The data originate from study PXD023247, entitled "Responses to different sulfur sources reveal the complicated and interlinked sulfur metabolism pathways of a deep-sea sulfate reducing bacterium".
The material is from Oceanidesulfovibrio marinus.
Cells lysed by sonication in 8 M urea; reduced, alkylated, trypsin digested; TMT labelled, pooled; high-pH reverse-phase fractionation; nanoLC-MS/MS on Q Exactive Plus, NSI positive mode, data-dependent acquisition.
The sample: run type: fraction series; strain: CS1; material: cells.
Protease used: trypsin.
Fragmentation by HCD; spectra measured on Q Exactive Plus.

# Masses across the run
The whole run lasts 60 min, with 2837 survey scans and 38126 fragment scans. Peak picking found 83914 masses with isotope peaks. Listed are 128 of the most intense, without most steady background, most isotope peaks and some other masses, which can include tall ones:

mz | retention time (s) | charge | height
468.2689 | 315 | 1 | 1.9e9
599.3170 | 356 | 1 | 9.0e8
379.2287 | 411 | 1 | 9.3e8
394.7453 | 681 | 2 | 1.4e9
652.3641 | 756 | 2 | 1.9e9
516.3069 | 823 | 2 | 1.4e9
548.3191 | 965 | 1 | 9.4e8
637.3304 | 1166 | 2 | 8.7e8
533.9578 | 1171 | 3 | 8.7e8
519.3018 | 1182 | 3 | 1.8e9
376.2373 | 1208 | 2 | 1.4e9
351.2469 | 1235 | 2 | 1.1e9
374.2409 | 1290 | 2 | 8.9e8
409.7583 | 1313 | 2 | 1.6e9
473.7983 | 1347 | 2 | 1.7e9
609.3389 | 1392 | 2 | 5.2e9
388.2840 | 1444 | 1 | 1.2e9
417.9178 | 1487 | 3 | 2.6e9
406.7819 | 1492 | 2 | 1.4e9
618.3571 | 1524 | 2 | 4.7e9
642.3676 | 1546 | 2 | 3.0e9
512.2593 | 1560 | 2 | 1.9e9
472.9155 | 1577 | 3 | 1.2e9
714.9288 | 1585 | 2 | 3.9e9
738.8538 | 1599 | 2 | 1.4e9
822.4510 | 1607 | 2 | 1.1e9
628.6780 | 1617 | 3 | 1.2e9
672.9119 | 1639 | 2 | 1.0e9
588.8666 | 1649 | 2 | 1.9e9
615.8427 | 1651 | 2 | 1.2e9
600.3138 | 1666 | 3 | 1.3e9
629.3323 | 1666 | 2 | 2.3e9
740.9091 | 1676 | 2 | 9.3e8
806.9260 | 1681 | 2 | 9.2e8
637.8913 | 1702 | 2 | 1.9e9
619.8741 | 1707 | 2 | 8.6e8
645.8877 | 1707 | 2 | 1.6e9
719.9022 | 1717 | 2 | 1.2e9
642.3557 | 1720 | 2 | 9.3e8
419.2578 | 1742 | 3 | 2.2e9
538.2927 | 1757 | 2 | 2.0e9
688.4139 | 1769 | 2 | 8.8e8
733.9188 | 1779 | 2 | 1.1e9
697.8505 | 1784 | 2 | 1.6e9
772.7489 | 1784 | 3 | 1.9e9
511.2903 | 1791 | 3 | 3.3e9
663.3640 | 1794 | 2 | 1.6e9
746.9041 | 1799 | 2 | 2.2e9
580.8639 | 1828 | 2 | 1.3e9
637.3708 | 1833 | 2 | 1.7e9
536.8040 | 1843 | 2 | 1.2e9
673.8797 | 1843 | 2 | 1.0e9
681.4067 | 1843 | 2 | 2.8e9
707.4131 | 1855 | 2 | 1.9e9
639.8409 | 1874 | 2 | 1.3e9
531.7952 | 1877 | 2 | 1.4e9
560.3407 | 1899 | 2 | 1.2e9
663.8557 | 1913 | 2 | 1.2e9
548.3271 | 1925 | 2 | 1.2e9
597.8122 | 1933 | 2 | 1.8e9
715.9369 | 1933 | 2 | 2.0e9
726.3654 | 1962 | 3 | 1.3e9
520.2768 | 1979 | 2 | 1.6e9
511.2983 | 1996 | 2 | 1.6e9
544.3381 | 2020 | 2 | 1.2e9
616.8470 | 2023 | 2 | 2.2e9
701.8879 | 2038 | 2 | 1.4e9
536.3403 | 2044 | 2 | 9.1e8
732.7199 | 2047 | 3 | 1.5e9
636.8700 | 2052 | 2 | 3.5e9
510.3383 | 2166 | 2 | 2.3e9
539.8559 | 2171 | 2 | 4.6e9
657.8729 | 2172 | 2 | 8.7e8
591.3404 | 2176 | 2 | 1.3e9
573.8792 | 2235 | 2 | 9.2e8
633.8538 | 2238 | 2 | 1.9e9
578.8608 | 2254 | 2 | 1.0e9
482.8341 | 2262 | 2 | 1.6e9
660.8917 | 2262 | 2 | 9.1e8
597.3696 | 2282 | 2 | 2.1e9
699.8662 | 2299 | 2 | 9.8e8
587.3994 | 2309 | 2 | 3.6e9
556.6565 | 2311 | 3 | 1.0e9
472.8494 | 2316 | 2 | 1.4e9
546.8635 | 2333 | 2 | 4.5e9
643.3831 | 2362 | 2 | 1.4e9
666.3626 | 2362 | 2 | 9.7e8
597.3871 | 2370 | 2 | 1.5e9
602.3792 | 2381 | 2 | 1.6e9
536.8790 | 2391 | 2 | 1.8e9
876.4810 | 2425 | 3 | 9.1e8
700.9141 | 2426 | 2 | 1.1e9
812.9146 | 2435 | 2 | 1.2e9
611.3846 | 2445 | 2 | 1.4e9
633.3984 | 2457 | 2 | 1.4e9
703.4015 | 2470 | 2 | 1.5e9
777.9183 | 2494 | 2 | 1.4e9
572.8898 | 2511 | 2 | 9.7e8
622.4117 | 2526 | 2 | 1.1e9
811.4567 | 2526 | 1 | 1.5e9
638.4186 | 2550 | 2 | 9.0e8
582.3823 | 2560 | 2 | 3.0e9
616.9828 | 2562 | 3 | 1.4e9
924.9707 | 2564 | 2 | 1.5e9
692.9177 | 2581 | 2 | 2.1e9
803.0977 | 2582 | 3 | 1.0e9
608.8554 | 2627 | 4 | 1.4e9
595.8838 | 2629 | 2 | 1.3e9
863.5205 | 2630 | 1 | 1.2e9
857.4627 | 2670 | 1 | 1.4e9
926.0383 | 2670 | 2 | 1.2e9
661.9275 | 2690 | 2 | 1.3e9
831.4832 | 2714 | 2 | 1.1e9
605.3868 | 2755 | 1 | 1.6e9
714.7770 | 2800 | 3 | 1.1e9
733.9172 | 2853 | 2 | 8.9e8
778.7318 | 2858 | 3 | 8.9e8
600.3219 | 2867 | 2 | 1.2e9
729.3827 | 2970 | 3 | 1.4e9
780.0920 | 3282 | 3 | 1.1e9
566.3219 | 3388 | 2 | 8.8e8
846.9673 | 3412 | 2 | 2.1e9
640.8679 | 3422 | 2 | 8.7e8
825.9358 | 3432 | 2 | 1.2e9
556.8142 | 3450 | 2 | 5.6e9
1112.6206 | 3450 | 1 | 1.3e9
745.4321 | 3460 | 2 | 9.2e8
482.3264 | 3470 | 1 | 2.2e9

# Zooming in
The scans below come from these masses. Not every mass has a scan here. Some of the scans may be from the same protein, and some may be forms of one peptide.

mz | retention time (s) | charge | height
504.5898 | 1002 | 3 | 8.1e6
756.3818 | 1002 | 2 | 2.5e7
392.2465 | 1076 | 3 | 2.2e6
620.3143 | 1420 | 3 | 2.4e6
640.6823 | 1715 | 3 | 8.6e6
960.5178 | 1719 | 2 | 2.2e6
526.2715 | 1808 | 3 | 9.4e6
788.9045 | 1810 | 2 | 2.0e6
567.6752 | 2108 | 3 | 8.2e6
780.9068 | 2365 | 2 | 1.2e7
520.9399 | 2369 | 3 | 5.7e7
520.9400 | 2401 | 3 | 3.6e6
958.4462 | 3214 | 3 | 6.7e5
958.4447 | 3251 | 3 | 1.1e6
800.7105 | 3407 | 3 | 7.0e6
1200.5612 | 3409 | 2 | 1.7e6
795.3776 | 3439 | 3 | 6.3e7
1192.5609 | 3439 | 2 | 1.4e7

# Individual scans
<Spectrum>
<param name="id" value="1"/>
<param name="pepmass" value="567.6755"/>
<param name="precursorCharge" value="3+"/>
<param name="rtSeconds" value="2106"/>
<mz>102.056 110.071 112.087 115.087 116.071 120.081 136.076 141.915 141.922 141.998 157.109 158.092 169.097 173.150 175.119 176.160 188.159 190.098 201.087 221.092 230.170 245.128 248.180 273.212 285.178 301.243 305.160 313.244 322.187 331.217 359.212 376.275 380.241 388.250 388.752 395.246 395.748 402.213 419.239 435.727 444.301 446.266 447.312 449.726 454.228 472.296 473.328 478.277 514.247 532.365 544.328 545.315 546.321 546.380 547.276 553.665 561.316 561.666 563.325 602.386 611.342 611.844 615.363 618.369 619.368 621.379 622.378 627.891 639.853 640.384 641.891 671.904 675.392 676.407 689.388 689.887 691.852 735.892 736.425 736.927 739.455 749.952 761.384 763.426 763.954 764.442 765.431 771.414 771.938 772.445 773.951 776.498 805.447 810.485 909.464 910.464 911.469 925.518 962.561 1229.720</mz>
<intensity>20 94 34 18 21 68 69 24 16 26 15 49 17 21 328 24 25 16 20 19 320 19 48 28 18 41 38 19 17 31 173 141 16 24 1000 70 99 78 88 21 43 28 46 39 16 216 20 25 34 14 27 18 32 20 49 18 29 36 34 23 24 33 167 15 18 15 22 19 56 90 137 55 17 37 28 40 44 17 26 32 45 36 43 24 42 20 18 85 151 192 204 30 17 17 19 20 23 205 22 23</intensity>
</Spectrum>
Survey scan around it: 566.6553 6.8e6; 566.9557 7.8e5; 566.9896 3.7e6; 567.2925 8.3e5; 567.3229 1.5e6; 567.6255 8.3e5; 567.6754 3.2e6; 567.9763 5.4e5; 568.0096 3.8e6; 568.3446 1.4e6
Sequence: (tmt)-ELPAVADK(tmt)PFR
ID confidence: 99%
From: 4Fe-4S dicluster domain-containing protein (E8L03_10985, A0ABX6NFS2)
Peak labels: 388.75 y4^2 | 175.12 y1 | 230.17 intact tag | 472.30 b2 | 925.52 b7 | 359.21 b1 | 615.36 y9^2 | 641.89 b8^2 | 640.38 b4 | 419.24 y3 | 402.21 y3-NH3 | 120.08 imm. F | 671.90 y10^2 | 158.09 y1-NH3 | 739.46 b5 | 444.30 a2 | 763.95 b10^2 | 305.16 y2-NH3 | 561.67 parent-H2O^3 | 112.09 imm. R-NH3 | 331.22 a1 | 776.50 y4 | 446.27 y5^2 | 544.33 int. ADK(tmt) | 602.39 int. K(tmt)PF | 1229.72 y9 | 962.56 y6 | 622.38 b4-H2O | 102.06 imm. E | 245.13 int. PF | 169.10 int. PA | 322.19 y2 | 810.49 b6 | 380.24 y4-NH3^2 | 454.23 int. PAVAD | 157.11 y1-H2O

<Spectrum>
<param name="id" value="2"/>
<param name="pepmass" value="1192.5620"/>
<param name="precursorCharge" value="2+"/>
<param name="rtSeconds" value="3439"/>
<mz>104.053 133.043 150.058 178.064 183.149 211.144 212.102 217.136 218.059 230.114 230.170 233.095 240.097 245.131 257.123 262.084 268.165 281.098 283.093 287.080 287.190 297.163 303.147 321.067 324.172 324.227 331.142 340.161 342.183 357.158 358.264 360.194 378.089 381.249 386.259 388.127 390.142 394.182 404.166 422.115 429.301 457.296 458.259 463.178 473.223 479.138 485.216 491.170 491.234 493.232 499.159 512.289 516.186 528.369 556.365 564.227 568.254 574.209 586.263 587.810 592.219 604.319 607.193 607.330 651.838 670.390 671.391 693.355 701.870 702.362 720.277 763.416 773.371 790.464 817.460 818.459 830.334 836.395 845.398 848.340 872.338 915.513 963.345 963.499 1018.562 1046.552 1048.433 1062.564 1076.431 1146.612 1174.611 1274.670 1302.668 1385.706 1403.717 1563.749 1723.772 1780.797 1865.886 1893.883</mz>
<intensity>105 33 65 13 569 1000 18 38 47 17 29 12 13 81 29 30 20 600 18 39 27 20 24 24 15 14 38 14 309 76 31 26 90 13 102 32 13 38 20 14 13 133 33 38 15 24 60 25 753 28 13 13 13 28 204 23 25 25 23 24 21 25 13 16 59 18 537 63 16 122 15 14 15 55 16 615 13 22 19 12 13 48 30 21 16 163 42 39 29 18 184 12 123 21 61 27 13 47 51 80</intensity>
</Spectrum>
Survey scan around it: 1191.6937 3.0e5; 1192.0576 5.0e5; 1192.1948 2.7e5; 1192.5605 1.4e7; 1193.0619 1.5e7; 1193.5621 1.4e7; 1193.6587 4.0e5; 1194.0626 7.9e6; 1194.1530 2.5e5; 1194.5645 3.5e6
Sequence: (tmt)-GVAVDFPMQQTC(cam)C(cam)GLPLMM
ID confidence: 99%
From: 4Fe-4S dicluster domain-containing protein (E8L03_10985, A0ABX6NFS2)
Peak labels: 211.14 int. LP | 491.23 y4 | 818.46 b6 | 281.10 y2 | 183.15 int. LP-CO | 671.39 b5 | 342.18 int. PLM | 556.37 b4 | 1174.61 b9 | 1046.55 b8 | 457.30 b3 | 1302.67 b10 | 104.05 imm. M | 386.26 b2 | 378.09 int. C(cam)C(cam)G | 245.13 int. LM | 1893.88 b15 | 357.16 int. PMQ | 150.06 y1 | 1403.72 b11 | 485.22 int. PMQQ | 790.46 a6 | 1865.89 a15 | 915.51 b7 | 1780.80 b14 | 218.06 int. C(cam)G | 217.14 int. LM-CO | 394.18 y3 | 331.14 int. C(cam)GL | 133.04 imm. C(cam) | 358.26 a2 | 262.08 int. TC(cam) | 257.12 int. QQ | 230.17 intact tag | 528.37 a4 | 1563.75 b12 | 287.19 b1 | 491.17 int. C(cam)C(cam)GL | 604.32 y5 | 479.14 int. TC(cam)C(cam)G | 321.07 int. C(cam)C(cam) | 586.26 int. PMQQT | 1385.71 b11-H2O | 268.17 int. GLP | 212.10 int. QT-H2O | 1146.61 a9 | 230.11 int. QT | 1018.56 a8 | 473.22 y4-H2O | 324.23 int. LPL | 422.12 int. TC(cam)C(cam) | 1723.77 b13 | 429.30 a3 | 381.25 int. GLPL | 390.14 int. QTC(cam) | 1274.67 a10

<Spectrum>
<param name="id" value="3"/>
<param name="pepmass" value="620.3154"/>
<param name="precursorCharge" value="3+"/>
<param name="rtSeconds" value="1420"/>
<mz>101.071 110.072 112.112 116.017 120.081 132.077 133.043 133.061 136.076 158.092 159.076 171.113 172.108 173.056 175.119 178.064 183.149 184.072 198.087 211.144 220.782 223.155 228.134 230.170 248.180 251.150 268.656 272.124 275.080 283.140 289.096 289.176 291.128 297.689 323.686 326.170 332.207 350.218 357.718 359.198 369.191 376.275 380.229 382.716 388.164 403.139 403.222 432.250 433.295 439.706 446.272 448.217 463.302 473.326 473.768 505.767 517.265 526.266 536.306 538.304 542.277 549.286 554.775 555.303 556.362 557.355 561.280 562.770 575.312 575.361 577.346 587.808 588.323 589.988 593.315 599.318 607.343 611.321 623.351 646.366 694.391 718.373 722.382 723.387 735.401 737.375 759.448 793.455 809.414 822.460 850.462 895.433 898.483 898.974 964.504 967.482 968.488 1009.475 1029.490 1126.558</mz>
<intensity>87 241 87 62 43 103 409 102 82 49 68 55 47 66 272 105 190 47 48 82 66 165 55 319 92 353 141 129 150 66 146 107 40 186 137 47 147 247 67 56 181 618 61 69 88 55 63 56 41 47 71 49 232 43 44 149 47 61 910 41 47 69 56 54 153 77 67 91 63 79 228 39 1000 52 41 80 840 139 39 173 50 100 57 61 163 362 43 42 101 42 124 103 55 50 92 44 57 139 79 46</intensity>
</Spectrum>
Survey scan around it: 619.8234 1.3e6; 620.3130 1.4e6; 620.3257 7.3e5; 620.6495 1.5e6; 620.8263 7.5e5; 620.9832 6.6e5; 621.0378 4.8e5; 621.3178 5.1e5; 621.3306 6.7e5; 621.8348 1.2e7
Sequence: HLVLNC(cam)INC(cam)QAC(cam)K(tmt)
ID confidence: 99%
From: 4Fe-4S dicluster domain-containing protein (E8L03_10985, A0ABX6NFS2)
Peak labels: 536.31 y2 | 607.34 y3 | 376.28 y1 | 133.04 imm. C(cam) | 737.38 b6 | 251.15 b2 | 230.17 intact tag | 350.22 b3 | 110.07 imm. H | 463.30 b4 | 577.35 b5 | 369.19 b6^2 | 223.16 a2 | 735.40 y4 | 275.08 int. NC(cam) | 332.21 b3-H2O | 289.10 int. C(cam)Q | 268.66 y2^2 | 1009.48 y6 | 850.46 b7 | 289.18 b5^2 | 895.43 y5 | 718.37 y4-NH3 | 964.50 b8 | 562.77 b9^2 | 388.16 int. LNC(cam) | 101.07 imm. Q | 228.13 int. LN | 403.14 int. NC(cam)Q | 448.22 y5^2 | 439.71 y5-NH3^2 | 822.46 a7

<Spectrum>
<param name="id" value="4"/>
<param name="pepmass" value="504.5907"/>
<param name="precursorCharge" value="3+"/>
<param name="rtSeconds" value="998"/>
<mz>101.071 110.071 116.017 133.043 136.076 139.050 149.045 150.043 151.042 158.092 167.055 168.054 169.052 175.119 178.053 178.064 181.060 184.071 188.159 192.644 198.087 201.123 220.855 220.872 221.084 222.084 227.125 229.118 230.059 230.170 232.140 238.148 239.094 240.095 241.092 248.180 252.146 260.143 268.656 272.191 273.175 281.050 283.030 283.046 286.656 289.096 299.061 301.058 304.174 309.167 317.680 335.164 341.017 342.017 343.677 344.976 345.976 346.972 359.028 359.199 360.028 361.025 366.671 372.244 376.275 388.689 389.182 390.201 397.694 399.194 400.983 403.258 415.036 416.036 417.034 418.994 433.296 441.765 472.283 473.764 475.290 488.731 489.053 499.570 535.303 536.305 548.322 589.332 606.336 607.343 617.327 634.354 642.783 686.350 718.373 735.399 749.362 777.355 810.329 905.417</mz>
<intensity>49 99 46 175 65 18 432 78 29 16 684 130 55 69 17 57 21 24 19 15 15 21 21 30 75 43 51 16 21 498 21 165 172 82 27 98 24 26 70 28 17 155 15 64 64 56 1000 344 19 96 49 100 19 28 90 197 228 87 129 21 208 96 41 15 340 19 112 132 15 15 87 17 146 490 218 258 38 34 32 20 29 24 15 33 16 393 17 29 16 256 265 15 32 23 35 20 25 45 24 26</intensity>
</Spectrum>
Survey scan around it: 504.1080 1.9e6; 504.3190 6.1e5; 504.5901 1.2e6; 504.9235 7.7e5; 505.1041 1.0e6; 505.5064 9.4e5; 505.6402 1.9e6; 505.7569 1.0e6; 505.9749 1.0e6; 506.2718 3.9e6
Against scan 3, this peptide measures about 347.17 Da lighter. The peaks in common include that scan's y1, y2, y2^2, y3 and y4. Shifted by that mass: that scan's b6 to 390.20 (b1 here), b8 to 617.33 (b3 here).
Sequence: (tmt)-C(cam)INC(cam)QAC(cam)K(tmt)
ID confidence: 99%
From: 4Fe-4S dicluster domain-containing protein (E8L03_10985, A0ABX6NFS2)
Peak labels: 230.17 intact tag | 536.31 y2 | 376.28 y1 | 617.33 b3 | 607.34 y3 | 133.04 imm. C(cam) | 390.20 b1 | 268.66 y2^2 | 101.07 imm. Q | 777.36 b4 | 718.37 y4-NH3 | 475.29 a2 | 589.33 a3 | 260.14 y2-NH3^2 | 905.42 b5 | 749.36 a4 | 735.40 y4 | 304.17 y3^2

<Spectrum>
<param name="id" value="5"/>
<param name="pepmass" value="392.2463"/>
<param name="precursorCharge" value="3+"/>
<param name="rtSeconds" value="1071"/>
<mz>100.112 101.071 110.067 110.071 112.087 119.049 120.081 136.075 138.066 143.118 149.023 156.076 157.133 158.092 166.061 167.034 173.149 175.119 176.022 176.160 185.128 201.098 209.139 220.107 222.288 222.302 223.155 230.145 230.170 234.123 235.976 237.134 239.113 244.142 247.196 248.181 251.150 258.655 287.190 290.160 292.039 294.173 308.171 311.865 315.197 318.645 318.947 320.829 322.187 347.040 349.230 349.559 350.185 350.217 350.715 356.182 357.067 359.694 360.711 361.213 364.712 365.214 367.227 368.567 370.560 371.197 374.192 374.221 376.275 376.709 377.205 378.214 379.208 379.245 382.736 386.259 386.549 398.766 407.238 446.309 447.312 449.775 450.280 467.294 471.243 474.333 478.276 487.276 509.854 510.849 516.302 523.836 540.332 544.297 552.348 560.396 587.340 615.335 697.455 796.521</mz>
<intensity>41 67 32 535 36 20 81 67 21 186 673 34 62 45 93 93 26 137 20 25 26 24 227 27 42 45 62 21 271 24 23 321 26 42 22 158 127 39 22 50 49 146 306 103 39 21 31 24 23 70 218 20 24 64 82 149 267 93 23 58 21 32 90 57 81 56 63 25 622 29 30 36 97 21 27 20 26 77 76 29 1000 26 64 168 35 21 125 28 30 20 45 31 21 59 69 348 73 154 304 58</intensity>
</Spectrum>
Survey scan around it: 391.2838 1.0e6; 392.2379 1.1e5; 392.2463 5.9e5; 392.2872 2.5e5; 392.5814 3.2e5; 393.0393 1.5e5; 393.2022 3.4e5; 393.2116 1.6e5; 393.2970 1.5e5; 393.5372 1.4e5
Sequence: AGIHVHLAK(tmt)
ID confidence: 99%
From: 4Fe-4S dicluster domain-containing protein (E8L03_10985, A0ABX6NFS2)
Peak labels: 447.31 y2 | 376.28 y1 | 110.07 imm. H | 560.40 y3 | 237.13 int. HV | 308.17 b6^2 | 697.46 y4 | 230.17 intact tag | 209.14 int. HV-CO | 349.23 y4^2 | 467.29 y6^2 | 615.34 b6 | 251.15 int. IH | 478.28 b5 | 311.87 y6^3 | 379.21 b4 | 398.77 y5^2 | 407.24 int. GIHV | 587.34 a6 | 552.35 y8^2 | 101.07 a2 | 450.28 a5 | 350.22 int. IHV | 374.19 int. HVH | 157.13 int. LA-CO | 223.16 int. IH-CO | 796.52 y5 | 368.57 y8^3 | 523.84 y7^2 | 487.28 int. IHVH | 185.13 int. LA | 322.19 int. HLA | 364.71 b7^2 | 349.56 y7^3

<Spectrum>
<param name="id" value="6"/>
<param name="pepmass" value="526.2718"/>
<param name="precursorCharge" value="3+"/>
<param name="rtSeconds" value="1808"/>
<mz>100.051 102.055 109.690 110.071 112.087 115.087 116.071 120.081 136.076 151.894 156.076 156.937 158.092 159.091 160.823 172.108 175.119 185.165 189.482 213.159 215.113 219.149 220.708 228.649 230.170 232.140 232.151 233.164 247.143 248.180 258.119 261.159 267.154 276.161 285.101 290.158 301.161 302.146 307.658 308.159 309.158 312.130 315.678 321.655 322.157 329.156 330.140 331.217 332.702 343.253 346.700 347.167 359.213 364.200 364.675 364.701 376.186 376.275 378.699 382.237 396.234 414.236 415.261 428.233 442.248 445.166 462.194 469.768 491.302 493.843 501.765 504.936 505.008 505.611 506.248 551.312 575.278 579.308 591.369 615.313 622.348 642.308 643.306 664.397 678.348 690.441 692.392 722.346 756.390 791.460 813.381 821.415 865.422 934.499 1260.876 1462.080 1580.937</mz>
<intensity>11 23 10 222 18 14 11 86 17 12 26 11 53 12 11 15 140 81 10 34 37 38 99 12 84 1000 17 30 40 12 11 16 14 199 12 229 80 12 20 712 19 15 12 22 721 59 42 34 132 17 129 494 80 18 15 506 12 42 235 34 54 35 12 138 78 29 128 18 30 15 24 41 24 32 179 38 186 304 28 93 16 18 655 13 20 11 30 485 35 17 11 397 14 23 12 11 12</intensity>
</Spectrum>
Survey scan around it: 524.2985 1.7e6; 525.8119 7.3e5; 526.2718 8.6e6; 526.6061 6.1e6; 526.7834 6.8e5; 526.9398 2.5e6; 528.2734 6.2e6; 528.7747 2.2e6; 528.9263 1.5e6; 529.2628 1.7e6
Sequence: (tmt)-EM(ox)HIVFLDN(deam)GR
ID confidence: 99%
From: 4Fe-4S dicluster domain-containing protein (E8L03_10985, A0ABX6NFS2)
Peak labels: 232.14 y2 | 322.16 b3^2 | 643.31 b3 | 347.17 y3 | 722.35 y6 | 821.42 y7 | 579.31 b3-CH4SO | 378.70 b4^2 | 110.07 imm. H | 575.28 y5 | 506.25 b2 | 175.12 y1 | 428.23 b5^2 | 462.19 y4 | 615.31 a3 | 120.08 imm. F | 230.17 intact tag | 185.17 int. IV-CO | 359.21 b1 | 442.25 b2-CH4SO | 329.16 y3-H2O | 158.09 y1-NH3 | 330.14 y3-NH3 | 504.94 parent-CH4SO^3 | 247.14 int. VF | 219.15 int. VF-CO | 215.11 y2-NH3 | 756.39 b4 | 331.22 a1 | 213.16 int. IV | 233.16 int. FL-CO | 692.39 b4-CH4SO | 445.17 y4-NH3 | 501.77 b6^2 | 934.50 y8 | 102.06 imm. E | 112.09 imm. R-NH3 | 791.46 b5-CH4SO | 261.16 int. FL | 376.19 int. FLD | 285.10 int. M(ox)H

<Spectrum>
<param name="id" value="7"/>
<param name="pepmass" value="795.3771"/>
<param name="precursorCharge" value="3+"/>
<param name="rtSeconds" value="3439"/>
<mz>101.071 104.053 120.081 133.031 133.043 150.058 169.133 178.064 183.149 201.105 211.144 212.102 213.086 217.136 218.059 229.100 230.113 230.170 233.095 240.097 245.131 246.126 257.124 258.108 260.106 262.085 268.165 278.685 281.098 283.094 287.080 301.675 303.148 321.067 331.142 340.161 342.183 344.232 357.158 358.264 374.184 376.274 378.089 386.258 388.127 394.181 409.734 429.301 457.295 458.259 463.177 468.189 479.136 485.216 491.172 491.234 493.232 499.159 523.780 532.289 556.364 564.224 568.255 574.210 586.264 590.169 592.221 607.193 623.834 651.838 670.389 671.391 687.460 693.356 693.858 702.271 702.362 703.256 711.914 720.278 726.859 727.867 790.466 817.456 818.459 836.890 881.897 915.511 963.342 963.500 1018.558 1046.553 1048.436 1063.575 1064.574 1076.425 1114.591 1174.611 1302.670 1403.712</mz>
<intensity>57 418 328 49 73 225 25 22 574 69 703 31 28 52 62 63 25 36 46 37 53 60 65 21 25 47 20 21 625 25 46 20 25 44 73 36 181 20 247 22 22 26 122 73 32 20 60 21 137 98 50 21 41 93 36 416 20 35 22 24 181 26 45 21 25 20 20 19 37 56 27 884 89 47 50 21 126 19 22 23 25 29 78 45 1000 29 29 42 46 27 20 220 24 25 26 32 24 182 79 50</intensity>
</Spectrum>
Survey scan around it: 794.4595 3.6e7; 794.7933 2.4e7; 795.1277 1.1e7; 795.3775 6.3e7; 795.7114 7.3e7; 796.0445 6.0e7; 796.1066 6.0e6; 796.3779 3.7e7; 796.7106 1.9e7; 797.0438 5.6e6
Same neutral mass as scan 2, in a different charge state and at about the same time. Shared peaks include scan 2's b8, b9, b10, b11, y1, y2, y3 and y4.
Sequence: (tmt)-GVAVDFPMQQTC(cam)C(cam)GLPLMM
ID confidence: 99%
From: 4Fe-4S dicluster domain-containing protein (E8L03_10985, A0ABX6NFS2)
Peak labels: 818.46 b6 | 671.39 b5 | 211.14 int. LP | 281.10 y2 | 183.15 int. LP-CO | 104.05 imm. M | 491.23 y4 | 120.08 imm. F | 357.16 int. PMQ | 150.06 y1 | 1046.55 b8 | 1174.61 b9 | 556.36 b4 | 342.18 int. PLM | 457.30 b3 | 378.09 int. C(cam)C(cam)G | 485.22 int. PMQQ | 1302.67 b10 | 790.47 a6 | 133.04 imm. C(cam) | 386.26 b2 | 331.14 int. C(cam)GL | 201.11 int. PM-CO | 257.12 int. QQ | 229.10 int. PM | 218.06 int. C(cam)G | 101.07 imm. Q | 245.13 int. LM | 217.14 int. LM-CO | 1403.71 b11 | 262.09 int. TC(cam) | 321.07 int. C(cam)C(cam) | 915.51 b7 | 479.14 int. TC(cam)C(cam)G | 491.17 int. C(cam)C(cam)GL | 230.17 intact tag | 212.10 int. QT-H2O | 230.11 int. QT | 260.11 int. MQ | 586.26 int. PMQQT | 358.26 a2 | 429.30 a3 | 1018.56 a8 | 268.17 int. GLP | 394.18 y3

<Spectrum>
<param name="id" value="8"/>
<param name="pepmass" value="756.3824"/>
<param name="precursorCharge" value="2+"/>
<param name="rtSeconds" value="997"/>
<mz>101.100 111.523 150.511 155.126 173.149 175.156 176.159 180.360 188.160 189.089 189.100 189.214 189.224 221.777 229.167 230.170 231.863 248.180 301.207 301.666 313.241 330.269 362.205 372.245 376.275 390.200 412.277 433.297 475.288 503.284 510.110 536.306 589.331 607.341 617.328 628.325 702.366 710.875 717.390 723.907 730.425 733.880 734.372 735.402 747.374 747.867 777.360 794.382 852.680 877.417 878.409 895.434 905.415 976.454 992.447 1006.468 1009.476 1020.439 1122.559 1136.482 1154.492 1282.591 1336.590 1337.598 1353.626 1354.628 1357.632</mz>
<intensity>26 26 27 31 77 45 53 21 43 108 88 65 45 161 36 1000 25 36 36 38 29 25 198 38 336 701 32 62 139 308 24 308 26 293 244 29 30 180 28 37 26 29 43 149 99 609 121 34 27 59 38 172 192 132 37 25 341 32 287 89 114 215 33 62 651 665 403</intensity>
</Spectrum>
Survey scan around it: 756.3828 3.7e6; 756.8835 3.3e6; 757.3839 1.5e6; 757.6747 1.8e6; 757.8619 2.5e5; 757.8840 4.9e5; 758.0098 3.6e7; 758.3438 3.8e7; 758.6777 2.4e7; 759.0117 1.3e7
The same neutral mass as scan 4, in a different charge state and at about the same time. Shared peaks include that scan's b1, b3, b4, b5, y1, y2, y3 and y4.
Sequence: (tmt)-C(cam)INC(cam)QAC(cam)K(tmt)
ID confidence: 99%
From: 4Fe-4S dicluster domain-containing protein (E8L03_10985, A0ABX6NFS2)
Peak labels: 230.17 intact tag | 390.20 b1 | 747.87 parent-NH3^2 | 1009.48 y6 | 376.28 y1 | 503.28 b2 | 536.31 y2 | 607.34 y3 | 1122.56 y7 | 617.33 b3 | 362.21 a1 | 905.42 b5 | 895.43 y5 | 735.40 y4 | 475.29 a2 | 976.45 b6 | 777.36 b4 | 747.37 parent-H2O^2 | 1136.48 b7 | 877.42 a5 | 878.41 y5-NH3 | 992.45 y6-NH3 | 717.39 y4-H2O | 589.33 a3

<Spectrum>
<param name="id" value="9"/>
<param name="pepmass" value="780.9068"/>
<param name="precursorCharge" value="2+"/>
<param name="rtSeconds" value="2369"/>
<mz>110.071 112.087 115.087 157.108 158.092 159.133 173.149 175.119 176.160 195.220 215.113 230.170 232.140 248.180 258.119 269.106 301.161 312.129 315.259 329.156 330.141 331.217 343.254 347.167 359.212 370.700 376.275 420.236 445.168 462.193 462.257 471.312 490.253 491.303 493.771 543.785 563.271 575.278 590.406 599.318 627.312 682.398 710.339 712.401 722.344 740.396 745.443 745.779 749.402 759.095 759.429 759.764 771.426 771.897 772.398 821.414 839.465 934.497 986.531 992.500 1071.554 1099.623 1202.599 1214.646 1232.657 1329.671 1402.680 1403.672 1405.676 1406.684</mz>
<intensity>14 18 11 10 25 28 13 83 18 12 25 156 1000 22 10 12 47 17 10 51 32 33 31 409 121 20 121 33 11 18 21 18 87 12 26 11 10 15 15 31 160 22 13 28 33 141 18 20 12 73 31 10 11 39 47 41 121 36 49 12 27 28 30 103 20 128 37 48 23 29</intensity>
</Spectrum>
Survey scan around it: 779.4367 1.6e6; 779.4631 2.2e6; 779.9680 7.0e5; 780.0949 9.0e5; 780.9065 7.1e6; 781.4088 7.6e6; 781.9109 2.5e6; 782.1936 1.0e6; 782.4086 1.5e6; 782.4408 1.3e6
Compared with scan 6, the neutral mass is about 15.99 Da lighter. The peaks in common include that scan's y1, y2, y3, y4, y5, y6, y7 and y8. Moved by the same mass, divided by the ion's charge: scan 6's b2 to 490.25, b3 to 627.31, b4 to 740.40, b5^2 to 420.24, b6^2 to 493.77.
Sequence: (tmt)-EMHIVFLDN(deam)GR
ID confidence: 99%
From: 4Fe-4S dicluster domain-containing protein (E8L03_10985, A0ABX6NFS2)
Peak labels: 232.14 y2 | 347.17 y3 | 627.31 b3 | 230.17 intact tag | 740.40 b4 | 1329.67 b9 | 359.21 b1 | 839.47 b5 | 1214.65 b8 | 490.25 b2 | 175.12 y1 | 329.16 y3-H2O | 986.53 b6 | 772.40 parent-NH3^2 | 821.41 y7 | 771.90 parent-H2O^2 | 934.50 y8 | 331.22 a1 | 722.34 y6 | 420.24 b5^2 | 330.14 y3-NH3 | 599.32 a3 | 1202.60 y10 | 712.40 a4 | 1099.62 b7 | 1071.55 y9 | 493.77 b6^2 | 158.09 y1-NH3 | 215.11 y2-NH3 | 462.26 a2 | 462.19 y4 | 112.09 imm. R-NH3 | 575.28 y5 | 110.07 imm. H | 269.11 int. MH | 445.17 y4-NH3 | 157.11 y1-H2O

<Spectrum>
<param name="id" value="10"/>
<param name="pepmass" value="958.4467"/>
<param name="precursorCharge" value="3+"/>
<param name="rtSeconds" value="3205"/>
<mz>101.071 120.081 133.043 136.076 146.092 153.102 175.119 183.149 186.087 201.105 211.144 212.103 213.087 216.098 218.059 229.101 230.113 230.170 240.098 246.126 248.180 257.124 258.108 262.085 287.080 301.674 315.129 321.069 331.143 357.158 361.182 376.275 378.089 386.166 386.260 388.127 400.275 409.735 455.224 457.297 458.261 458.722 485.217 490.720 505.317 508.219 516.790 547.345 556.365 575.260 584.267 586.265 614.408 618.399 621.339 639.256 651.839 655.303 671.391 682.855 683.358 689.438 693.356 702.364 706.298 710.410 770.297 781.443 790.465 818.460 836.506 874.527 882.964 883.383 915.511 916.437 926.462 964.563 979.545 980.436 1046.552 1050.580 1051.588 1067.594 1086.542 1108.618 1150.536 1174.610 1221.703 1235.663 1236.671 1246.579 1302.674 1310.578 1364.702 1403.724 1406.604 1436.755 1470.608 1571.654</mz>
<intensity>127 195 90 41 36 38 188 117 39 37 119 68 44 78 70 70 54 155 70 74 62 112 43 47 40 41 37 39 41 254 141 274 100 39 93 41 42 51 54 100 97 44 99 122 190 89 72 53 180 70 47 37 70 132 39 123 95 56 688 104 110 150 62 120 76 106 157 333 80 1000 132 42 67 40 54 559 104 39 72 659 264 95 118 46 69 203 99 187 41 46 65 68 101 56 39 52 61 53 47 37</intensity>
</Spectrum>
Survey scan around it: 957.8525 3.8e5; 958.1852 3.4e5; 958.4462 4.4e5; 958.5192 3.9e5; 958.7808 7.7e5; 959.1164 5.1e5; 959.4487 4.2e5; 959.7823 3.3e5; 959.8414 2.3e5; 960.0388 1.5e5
Against scan 7, this peptide measures about 489.21 Da heavier. The peaks in common include that scan's b4, b5, b6, b7, b8, b9, b10 and b11. Moved by the same mass: scan 7's y1 to 639.26 (y5 here), y2 to 770.30 (y6 here), y3 to 883.38 (y7 here), y4 to 980.44 (y8 here).
Sequence: (tmt)-GVAVDFPMQQTC(cam)C(cam)GLPLMMM(ox)GER
ID confidence: 95%
From: 4Fe-4S dicluster domain-containing protein (E8L03_10985, A0ABX6NFS2)
Peak labels: 818.46 b6 | 671.39 b5 | 980.44 y8 | 916.44 y8-CH4SO | 1046.55 b8 | 357.16 int. PMQ | 120.08 imm. F | 175.12 y1 | 1174.61 b9 | 556.37 b4 | 770.30 y6 | 230.17 intact tag | 361.18 y3 | 101.07 imm. Q | 639.26 y5 | 490.72 y8^2 | 211.14 int. LP | 183.15 int. LP-CO | 257.12 int. QQ | 1302.67 b10 | 457.30 b3 | 378.09 int. C(cam)C(cam)G | 1150.54 y10 | 485.22 int. PMQQ | 386.26 b2 | 133.04 imm. C(cam) | 508.22 y4 | 790.47 a6 | 706.30 y6-CH4SO | 229.10 int. PM | 575.26 y5-CH4SO | 218.06 int. C(cam)G | 1086.54 y10-CH4SO | 1246.58 y11-CH4SO | 212.10 int. QT-H2O | 1406.60 y12-CH4SO | 1310.58 y11 | 230.11 int. QT | 915.51 b7 | 1403.72 b11 | 1470.61 y12 | 262.09 int. TC(cam) | 458.72 y8-CH4SO^2 | 331.14 int. C(cam)GL | 883.38 y7 | 321.07 int. C(cam)C(cam) | 1571.65 y13 | 201.11 int. PM-CO | 586.27 int. PMQQT

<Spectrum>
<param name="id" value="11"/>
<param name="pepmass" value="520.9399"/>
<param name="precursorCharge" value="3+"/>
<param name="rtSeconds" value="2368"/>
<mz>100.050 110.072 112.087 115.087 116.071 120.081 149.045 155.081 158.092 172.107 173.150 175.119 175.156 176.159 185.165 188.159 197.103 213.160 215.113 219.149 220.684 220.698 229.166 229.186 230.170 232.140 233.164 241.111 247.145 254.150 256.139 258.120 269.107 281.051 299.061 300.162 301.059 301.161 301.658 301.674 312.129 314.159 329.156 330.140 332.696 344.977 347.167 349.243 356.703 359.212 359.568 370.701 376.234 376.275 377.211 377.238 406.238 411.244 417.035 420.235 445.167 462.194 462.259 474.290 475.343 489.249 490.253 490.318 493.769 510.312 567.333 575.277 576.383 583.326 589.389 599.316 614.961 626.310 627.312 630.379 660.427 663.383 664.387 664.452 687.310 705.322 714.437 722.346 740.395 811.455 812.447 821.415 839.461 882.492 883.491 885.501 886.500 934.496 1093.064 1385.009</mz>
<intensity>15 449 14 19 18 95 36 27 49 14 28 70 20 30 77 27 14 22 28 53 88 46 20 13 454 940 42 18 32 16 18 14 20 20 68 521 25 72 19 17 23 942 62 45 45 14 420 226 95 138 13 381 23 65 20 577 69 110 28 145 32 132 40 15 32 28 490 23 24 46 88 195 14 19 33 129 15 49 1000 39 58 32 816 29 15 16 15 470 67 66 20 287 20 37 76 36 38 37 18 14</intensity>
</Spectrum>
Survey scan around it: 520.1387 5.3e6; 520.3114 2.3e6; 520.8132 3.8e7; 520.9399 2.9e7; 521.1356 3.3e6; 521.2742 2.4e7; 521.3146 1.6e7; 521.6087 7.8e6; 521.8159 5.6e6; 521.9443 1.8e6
Same neutral mass as scan 9, in a different charge state and at about the same time. Shared peaks include scan 9's y1, y2, y3, y4, y5, y6, y7 and y8.
Sequence: (tmt)-EMHIVFLDN(deam)GR
ID confidence: 99%
From: 4Fe-4S dicluster domain-containing protein (E8L03_10985, A0ABX6NFS2)
Peak labels: 627.31 b3 | 314.16 b3^2 | 232.14 y2 | 490.25 b2 | 722.35 y6 | 230.17 intact tag | 110.07 imm. H | 347.17 y3 | 370.70 b4^2 | 821.42 y7 | 575.28 y5 | 420.24 b5^2 | 359.21 b1 | 462.19 y4 | 599.32 a3 | 120.08 imm. F | 185.17 int. IV-CO | 175.12 y1 | 740.40 b4 | 329.16 y3-H2O | 219.15 int. VF-CO | 158.09 y1-NH3 | 330.14 y3-NH3 | 462.26 a2 | 934.50 y8 | 445.17 y4-NH3 | 247.15 int. VF | 215.11 y2-NH3 | 493.77 b6^2 | 213.16 int. IV | 839.46 b5 | 269.11 int. MH | 241.11 int. MH-CO | 705.32 y6-NH3 | 112.09 imm. R-NH3

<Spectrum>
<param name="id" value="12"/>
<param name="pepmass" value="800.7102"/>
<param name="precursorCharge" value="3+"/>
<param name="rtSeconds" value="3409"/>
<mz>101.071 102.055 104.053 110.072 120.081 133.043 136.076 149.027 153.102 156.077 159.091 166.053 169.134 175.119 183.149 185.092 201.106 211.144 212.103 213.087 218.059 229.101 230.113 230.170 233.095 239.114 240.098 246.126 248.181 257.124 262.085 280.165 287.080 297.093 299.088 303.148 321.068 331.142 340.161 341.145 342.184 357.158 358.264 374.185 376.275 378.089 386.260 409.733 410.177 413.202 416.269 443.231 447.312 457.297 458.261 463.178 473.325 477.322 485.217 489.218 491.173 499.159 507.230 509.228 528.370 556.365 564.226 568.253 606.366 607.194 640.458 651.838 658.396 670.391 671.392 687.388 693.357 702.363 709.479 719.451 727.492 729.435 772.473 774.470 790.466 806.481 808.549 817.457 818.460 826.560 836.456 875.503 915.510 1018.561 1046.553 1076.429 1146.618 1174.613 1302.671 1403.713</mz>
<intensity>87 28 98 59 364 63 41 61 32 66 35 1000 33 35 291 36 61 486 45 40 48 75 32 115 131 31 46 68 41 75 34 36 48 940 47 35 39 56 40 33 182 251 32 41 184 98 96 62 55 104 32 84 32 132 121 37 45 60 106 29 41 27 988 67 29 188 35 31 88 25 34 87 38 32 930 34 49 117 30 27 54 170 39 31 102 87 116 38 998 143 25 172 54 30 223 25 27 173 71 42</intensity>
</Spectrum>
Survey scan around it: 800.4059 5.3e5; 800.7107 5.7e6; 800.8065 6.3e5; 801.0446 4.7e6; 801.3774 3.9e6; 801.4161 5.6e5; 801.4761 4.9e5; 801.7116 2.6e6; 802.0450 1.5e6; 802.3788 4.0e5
Compared with scan 7, this peptide measures about 16.00 Da heavier. The peaks in common include scan 7's b4, b5, b6, b7, b8, b9, b10 and b11. Moved by the same mass: scan 7's y1 to 166.05, y2 to 297.09, y3 to 410.18, y4 to 507.23.
Sequence: (tmt)-GVAVDFPMQQTC(cam)C(cam)GLPLMM(ox)
ID confidence: 98%
From: 4Fe-4S dicluster domain-containing protein (E8L03_10985, A0ABX6NFS2)
Peak labels: 166.05 y1 | 818.46 b6 | 507.23 y4 | 297.09 y2 | 671.39 b5 | 211.14 int. LP | 120.08 imm. F | 183.15 int. LP-CO | 357.16 int. PMQ | 1046.55 b8 | 556.37 b4 | 342.18 int. PLM | 1174.61 b9 | 457.30 b3 | 233.10 y2-CH4SO | 230.17 intact tag | 485.22 int. PMQQ | 790.47 a6 | 104.05 imm. M | 378.09 int. C(cam)C(cam)G | 386.26 b2 | 101.07 imm. Q | 443.23 y4-CH4SO | 229.10 int. PM | 257.12 int. QQ | 1302.67 b10 | 133.04 imm. C(cam) | 201.11 int. PM-CO | 331.14 int. C(cam)GL | 410.18 y3 | 915.51 b7 | 218.06 int. C(cam)G | 212.10 int. QT-H2O | 1403.71 b11 | 491.17 int. C(cam)C(cam)GL | 321.07 int. C(cam)C(cam) | 262.09 int. TC(cam) | 358.26 a2 | 230.11 int. QT | 1018.56 a8 | 528.37 a4 | 489.22 y4-H2O | 102.06 y1-CH4SO | 1146.62 a9

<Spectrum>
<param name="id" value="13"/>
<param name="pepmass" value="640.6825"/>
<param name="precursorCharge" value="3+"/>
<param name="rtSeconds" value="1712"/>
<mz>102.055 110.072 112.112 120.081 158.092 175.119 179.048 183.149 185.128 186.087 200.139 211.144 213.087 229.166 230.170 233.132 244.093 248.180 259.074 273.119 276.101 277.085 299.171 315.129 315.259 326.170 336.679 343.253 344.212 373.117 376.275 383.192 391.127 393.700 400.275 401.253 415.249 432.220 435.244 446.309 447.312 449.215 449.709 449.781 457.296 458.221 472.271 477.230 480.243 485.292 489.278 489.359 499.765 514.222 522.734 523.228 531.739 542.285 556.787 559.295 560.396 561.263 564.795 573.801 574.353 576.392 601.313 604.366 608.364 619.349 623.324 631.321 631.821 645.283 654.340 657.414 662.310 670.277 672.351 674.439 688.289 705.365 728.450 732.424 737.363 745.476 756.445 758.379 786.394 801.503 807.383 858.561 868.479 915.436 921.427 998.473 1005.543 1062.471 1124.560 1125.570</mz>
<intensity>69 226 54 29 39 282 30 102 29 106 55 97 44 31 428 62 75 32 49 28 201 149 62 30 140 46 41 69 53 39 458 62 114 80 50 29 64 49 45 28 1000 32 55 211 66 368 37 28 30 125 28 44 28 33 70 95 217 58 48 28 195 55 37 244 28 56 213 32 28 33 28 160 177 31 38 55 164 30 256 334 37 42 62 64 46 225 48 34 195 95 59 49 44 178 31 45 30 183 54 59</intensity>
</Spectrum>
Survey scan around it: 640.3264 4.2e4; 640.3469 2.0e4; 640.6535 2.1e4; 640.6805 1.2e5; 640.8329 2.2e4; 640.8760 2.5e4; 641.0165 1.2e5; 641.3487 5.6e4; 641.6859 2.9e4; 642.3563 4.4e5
Sequence: (tmt)-NAGEANEM(ox)IANIAK(tmt)
ID confidence: 99%
From: 4Fe-4S dicluster domain-containing protein (E8L03_10985, A0ABX6NFS2)
Peak labels: 447.31 y2 | 376.28 y1 | 230.17 intact tag | 674.44 y4 | 672.35 b5 | 745.48 y5 | 601.31 b4 | 786.39 b6 | 560.40 y3 | 1062.47 b8 | 915.44 b7 | 391.13 int. NEM(ox) | 102.06 imm. E | 415.25 b2 | 299.17 int. IAN | 728.45 y5-NH3 | 657.41 y4-NH3 | 344.21 b1 | 858.56 y6 | 998.47 b8-CH4SO | 373.12 int. NEM(ox)-H2O | 654.34 b5-H2O | 472.27 b3 | 619.35 parent-CH4SO^3 | 315.13 int. EAN

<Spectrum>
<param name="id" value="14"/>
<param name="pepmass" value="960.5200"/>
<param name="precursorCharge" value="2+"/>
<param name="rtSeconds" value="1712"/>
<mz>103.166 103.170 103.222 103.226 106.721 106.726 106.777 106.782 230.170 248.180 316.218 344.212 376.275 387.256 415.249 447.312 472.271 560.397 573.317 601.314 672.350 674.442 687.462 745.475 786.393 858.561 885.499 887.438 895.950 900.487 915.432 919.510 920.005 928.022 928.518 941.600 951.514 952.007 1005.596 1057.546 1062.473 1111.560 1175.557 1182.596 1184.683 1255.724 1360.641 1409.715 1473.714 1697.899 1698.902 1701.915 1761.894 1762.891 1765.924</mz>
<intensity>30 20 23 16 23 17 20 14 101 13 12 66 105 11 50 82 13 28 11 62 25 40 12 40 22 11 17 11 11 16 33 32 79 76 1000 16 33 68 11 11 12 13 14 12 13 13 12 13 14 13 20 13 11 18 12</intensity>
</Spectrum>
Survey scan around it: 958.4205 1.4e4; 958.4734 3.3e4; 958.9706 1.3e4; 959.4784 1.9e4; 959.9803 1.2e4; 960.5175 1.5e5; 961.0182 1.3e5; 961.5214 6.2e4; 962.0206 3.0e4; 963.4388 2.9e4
Same neutral mass as scan 13, in a different charge state and at about the same time. The peaks in common include scan 13's b7, b8, y1, y2, y3, y4, y5 and y6.
Sequence: (tmt)-NAGEANEM(ox)IANIAK(tmt)
ID confidence: 99%
From: 4Fe-4S dicluster domain-containing protein (E8L03_10985, A0ABX6NFS2)
Peak labels: 928.52 parent-CH4SO^2 | 376.28 y1 | 230.17 intact tag | 447.31 y2 | 952.01 parent-NH3^2 | 344.21 b1 | 601.31 b4 | 415.25 b2 | 745.48 y5 | 674.44 y4 | 951.51 parent-H2O^2 | 915.43 b7 | 560.40 y3 | 672.35 b5 | 786.39 b6 | 941.60 y7-CH4SO | 1473.71 b12 | 1175.56 b9 | 1255.72 y10-CH4SO | 1111.56 b9-CH4SO | 1184.68 y9-CH4SO | 1409.72 b12-CH4SO | 472.27 b3 | 1182.60 b10-CH4SO | 316.22 a1 | 1360.64 b11 | 1062.47 b8 | 858.56 y6 | 887.44 a7 | 573.32 a4 | 387.26 a2 | 1005.60 y7

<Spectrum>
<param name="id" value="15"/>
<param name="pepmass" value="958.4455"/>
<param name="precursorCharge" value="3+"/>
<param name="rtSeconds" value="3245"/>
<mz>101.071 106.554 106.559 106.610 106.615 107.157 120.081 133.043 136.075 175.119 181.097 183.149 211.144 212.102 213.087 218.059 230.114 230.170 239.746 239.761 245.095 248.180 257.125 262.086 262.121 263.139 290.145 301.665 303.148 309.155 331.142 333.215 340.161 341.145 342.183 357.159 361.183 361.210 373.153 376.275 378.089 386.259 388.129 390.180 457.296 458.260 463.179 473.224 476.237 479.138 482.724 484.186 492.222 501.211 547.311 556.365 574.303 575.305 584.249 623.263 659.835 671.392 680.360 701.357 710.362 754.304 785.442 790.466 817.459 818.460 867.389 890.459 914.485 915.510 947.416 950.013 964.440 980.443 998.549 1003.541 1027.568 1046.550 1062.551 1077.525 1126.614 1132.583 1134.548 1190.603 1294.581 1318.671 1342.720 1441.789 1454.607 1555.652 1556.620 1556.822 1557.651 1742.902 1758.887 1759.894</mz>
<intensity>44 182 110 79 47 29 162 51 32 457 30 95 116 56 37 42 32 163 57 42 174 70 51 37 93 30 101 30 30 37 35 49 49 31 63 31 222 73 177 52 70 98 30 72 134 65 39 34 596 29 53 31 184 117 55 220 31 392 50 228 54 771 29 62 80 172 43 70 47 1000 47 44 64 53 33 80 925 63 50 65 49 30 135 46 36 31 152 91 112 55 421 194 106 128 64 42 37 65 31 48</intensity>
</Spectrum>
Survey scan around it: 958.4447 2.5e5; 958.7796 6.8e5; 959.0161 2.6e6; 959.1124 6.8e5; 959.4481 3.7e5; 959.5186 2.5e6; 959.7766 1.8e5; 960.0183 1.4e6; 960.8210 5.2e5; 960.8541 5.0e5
The same precursor as scan 10. A modification may sit on another residue here, which would move the fragments between the two sites. Shared peaks include that scan's b2, b3, b4, b5, b6, b7, y1 and y3.
Sequence: (tmt)-GVAVDFPM(ox)QQTC(cam)C(cam)GLPLMMMGER
ID confidence: 99%
From: 4Fe-4S dicluster domain-containing protein (E8L03_10985, A0ABX6NFS2)
Peak labels: 818.46 b6 | 964.44 y8 | 671.39 b5 | 175.12 y1 | 623.26 y5 | 361.18 y3 | 556.37 b4 | 492.22 y4 | 373.15 int. PM(ox)Q | 245.10 int. PM(ox) | 754.30 y6 | 230.17 intact tag | 120.08 imm. F | 1134.55 y10 | 1062.55 b8 | 457.30 b3 | 1555.65 y13 | 501.21 int. PM(ox)QQ | 211.14 int. LP | 1294.58 y11 | 1454.61 y12 | 386.26 b2 | 183.15 int. LP-CO | 1190.60 b9 | 790.47 a6 | 378.09 int. C(cam)C(cam)G | 342.18 int. PLM | 212.10 int. QT-H2O | 1318.67 b10 | 482.72 y8^2 | 915.51 b7 | 133.04 imm. C(cam) | 257.13 int. QQ | 998.55 b8-CH4SO | 867.39 y7 | 1077.53 y9 | 101.07 imm. Q | 218.06 int. C(cam)G | 262.09 int. TC(cam) | 1126.61 b9-CH4SO | 331.14 int. C(cam)GL | 473.22 int. PLMM | 947.42 y8-NH3 | 230.11 int. QT | 181.10 y3^2 | 479.14 int. TC(cam)C(cam)G
Another precursor seems to contribute: (tmt)-MDVPIEISITGIEDR [z=2] - 290.15 y2 | 476.24 b2 | 575.31 b3 | 785.44 b5 | 890.46 y8 | 914.49 b6 | 1003.54 y9 | 1027.57 b7 | 1132.58 y10 | 1342.72 y12 | 1441.79 y13 | 1556.82 y14 | 1742.90 b14

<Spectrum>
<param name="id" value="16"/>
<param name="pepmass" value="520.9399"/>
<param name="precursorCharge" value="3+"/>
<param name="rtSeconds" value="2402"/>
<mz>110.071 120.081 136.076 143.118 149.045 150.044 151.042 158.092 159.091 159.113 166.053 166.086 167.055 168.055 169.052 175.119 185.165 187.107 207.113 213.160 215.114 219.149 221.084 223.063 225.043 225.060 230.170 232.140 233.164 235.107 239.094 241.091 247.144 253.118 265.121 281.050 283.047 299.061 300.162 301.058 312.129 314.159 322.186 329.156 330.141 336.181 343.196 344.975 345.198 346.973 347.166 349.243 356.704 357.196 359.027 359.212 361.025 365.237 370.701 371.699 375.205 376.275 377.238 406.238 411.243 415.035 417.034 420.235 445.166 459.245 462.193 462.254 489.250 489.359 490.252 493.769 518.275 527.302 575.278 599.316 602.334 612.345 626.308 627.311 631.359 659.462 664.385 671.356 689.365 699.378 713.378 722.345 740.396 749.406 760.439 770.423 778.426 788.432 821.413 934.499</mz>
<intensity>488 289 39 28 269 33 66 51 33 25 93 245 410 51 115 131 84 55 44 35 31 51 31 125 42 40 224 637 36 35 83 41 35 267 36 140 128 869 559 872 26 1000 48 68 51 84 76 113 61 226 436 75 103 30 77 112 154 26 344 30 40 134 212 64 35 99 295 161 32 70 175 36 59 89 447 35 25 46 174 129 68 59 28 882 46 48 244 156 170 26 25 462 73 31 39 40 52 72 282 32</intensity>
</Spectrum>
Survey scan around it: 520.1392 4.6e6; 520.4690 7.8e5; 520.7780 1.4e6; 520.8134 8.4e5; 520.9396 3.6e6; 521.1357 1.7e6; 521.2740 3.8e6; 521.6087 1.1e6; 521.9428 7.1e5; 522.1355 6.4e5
Same precursor as scan 11. The peaks in common include scan 11's y1, y2, y3, y4, y5, y6, y7 and y8.
Sequence: (tmt)-EMHIVFLDN(deam)GR
ID confidence: 99%
From: 4Fe-4S dicluster domain-containing protein (E8L03_10985, A0ABX6NFS2)
Peak labels: 314.16 b3^2 | 627.31 b3 | 232.14 y2 | 110.07 imm. H | 722.35 y6 | 490.25 b2 | 347.17 y3 | 370.70 b4^2 | 120.08 imm. F | 821.41 y7 | 230.17 intact tag | 462.19 y4 | 575.28 y5 | 420.24 b5^2 | 175.12 y1 | 599.32 a3 | 359.21 b1 | 185.17 int. IV-CO | 740.40 b4 | 329.16 y3-H2O | 330.14 y3-NH3 | 219.15 int. VF-CO | 158.09 y1-NH3 | 462.25 a2 | 493.77 b6^2 | 213.16 int. IV | 247.14 int. VF | 934.50 y8 | 445.17 y4-NH3 | 215.11 y2-NH3

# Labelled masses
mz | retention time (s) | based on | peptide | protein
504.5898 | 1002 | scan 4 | (tmt)-C(cam)INC(cam)QAC(cam)K(tmt) | 4Fe-4S dicluster domain-containing protein (A0ABX6NFS2)
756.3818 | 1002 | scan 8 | (tmt)-C(cam)INC(cam)QAC(cam)K(tmt) | 4Fe-4S dicluster domain-containing protein (A0ABX6NFS2)
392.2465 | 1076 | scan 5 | AGIHVHLAK(tmt) | 4Fe-4S dicluster domain-containing protein (A0ABX6NFS2)
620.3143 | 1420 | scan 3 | HLVLNC(cam)INC(cam)QAC(cam)K(tmt) | 4Fe-4S dicluster domain-containing protein (A0ABX6NFS2)
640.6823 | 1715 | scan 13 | (tmt)-NAGEANEM(ox)IANIAK(tmt) | 4Fe-4S dicluster domain-containing protein (A0ABX6NFS2)
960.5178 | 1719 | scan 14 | (tmt)-NAGEANEM(ox)IANIAK(tmt) | 4Fe-4S dicluster domain-containing protein (A0ABX6NFS2)
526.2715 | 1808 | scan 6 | (tmt)-EM(ox)HIVFLDN(deam)GR | 4Fe-4S dicluster domain-containing protein (A0ABX6NFS2)
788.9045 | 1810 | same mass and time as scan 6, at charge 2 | (tmt)-EM(ox)HIVFLDN(deam)GR | 4Fe-4S dicluster domain-containing protein (A0ABX6NFS2)
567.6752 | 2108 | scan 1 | (tmt)-ELPAVADK(tmt)PFR | 4Fe-4S dicluster domain-containing protein (A0ABX6NFS2)
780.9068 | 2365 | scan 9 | (tmt)-EMHIVFLDN(deam)GR | 4Fe-4S dicluster domain-containing protein (A0ABX6NFS2)
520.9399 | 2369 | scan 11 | (tmt)-EMHIVFLDN(deam)GR | 4Fe-4S dicluster domain-containing protein (A0ABX6NFS2)
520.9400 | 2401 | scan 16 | (tmt)-EMHIVFLDN(deam)GR | 4Fe-4S dicluster domain-containing protein (A0ABX6NFS2)
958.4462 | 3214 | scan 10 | (tmt)-GVAVDFPMQQTC(cam)C(cam)GLPLMMM(ox)GER | 4Fe-4S dicluster domain-containing protein (A0ABX6NFS2)
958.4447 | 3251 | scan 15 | (tmt)-GVAVDFPM(ox)QQTC(cam)C(cam)GLPLMMMGER | 4Fe-4S dicluster domain-containing protein (A0ABX6NFS2)
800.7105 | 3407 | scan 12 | (tmt)-GVAVDFPMQQTC(cam)C(cam)GLPLMM(ox) | 4Fe-4S dicluster domain-containing protein (A0ABX6NFS2)
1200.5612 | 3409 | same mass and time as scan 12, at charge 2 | (tmt)-GVAVDFPMQQTC(cam)C(cam)GLPLMM(ox) | 4Fe-4S dicluster domain-containing protein (A0ABX6NFS2)
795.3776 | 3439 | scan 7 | (tmt)-GVAVDFPMQQTC(cam)C(cam)GLPLMM | 4Fe-4S dicluster domain-containing protein (A0ABX6NFS2)
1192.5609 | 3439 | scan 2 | (tmt)-GVAVDFPMQQTC(cam)C(cam)GLPLMM | 4Fe-4S dicluster domain-containing protein (A0ABX6NFS2)

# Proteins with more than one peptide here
- Scans 1, 2, 3, 4, 5, 6, 7, 8, 9, 10, 11, 12, 13, 14, 15 and 16: 8 peptides of 4Fe-4S dicluster domain-containing protein (E8L03_10985, A0ABX6NFS2). These scans cover residues 79-101, 288-298, 358-370, 455-465 and 509-531 of its 722 residues.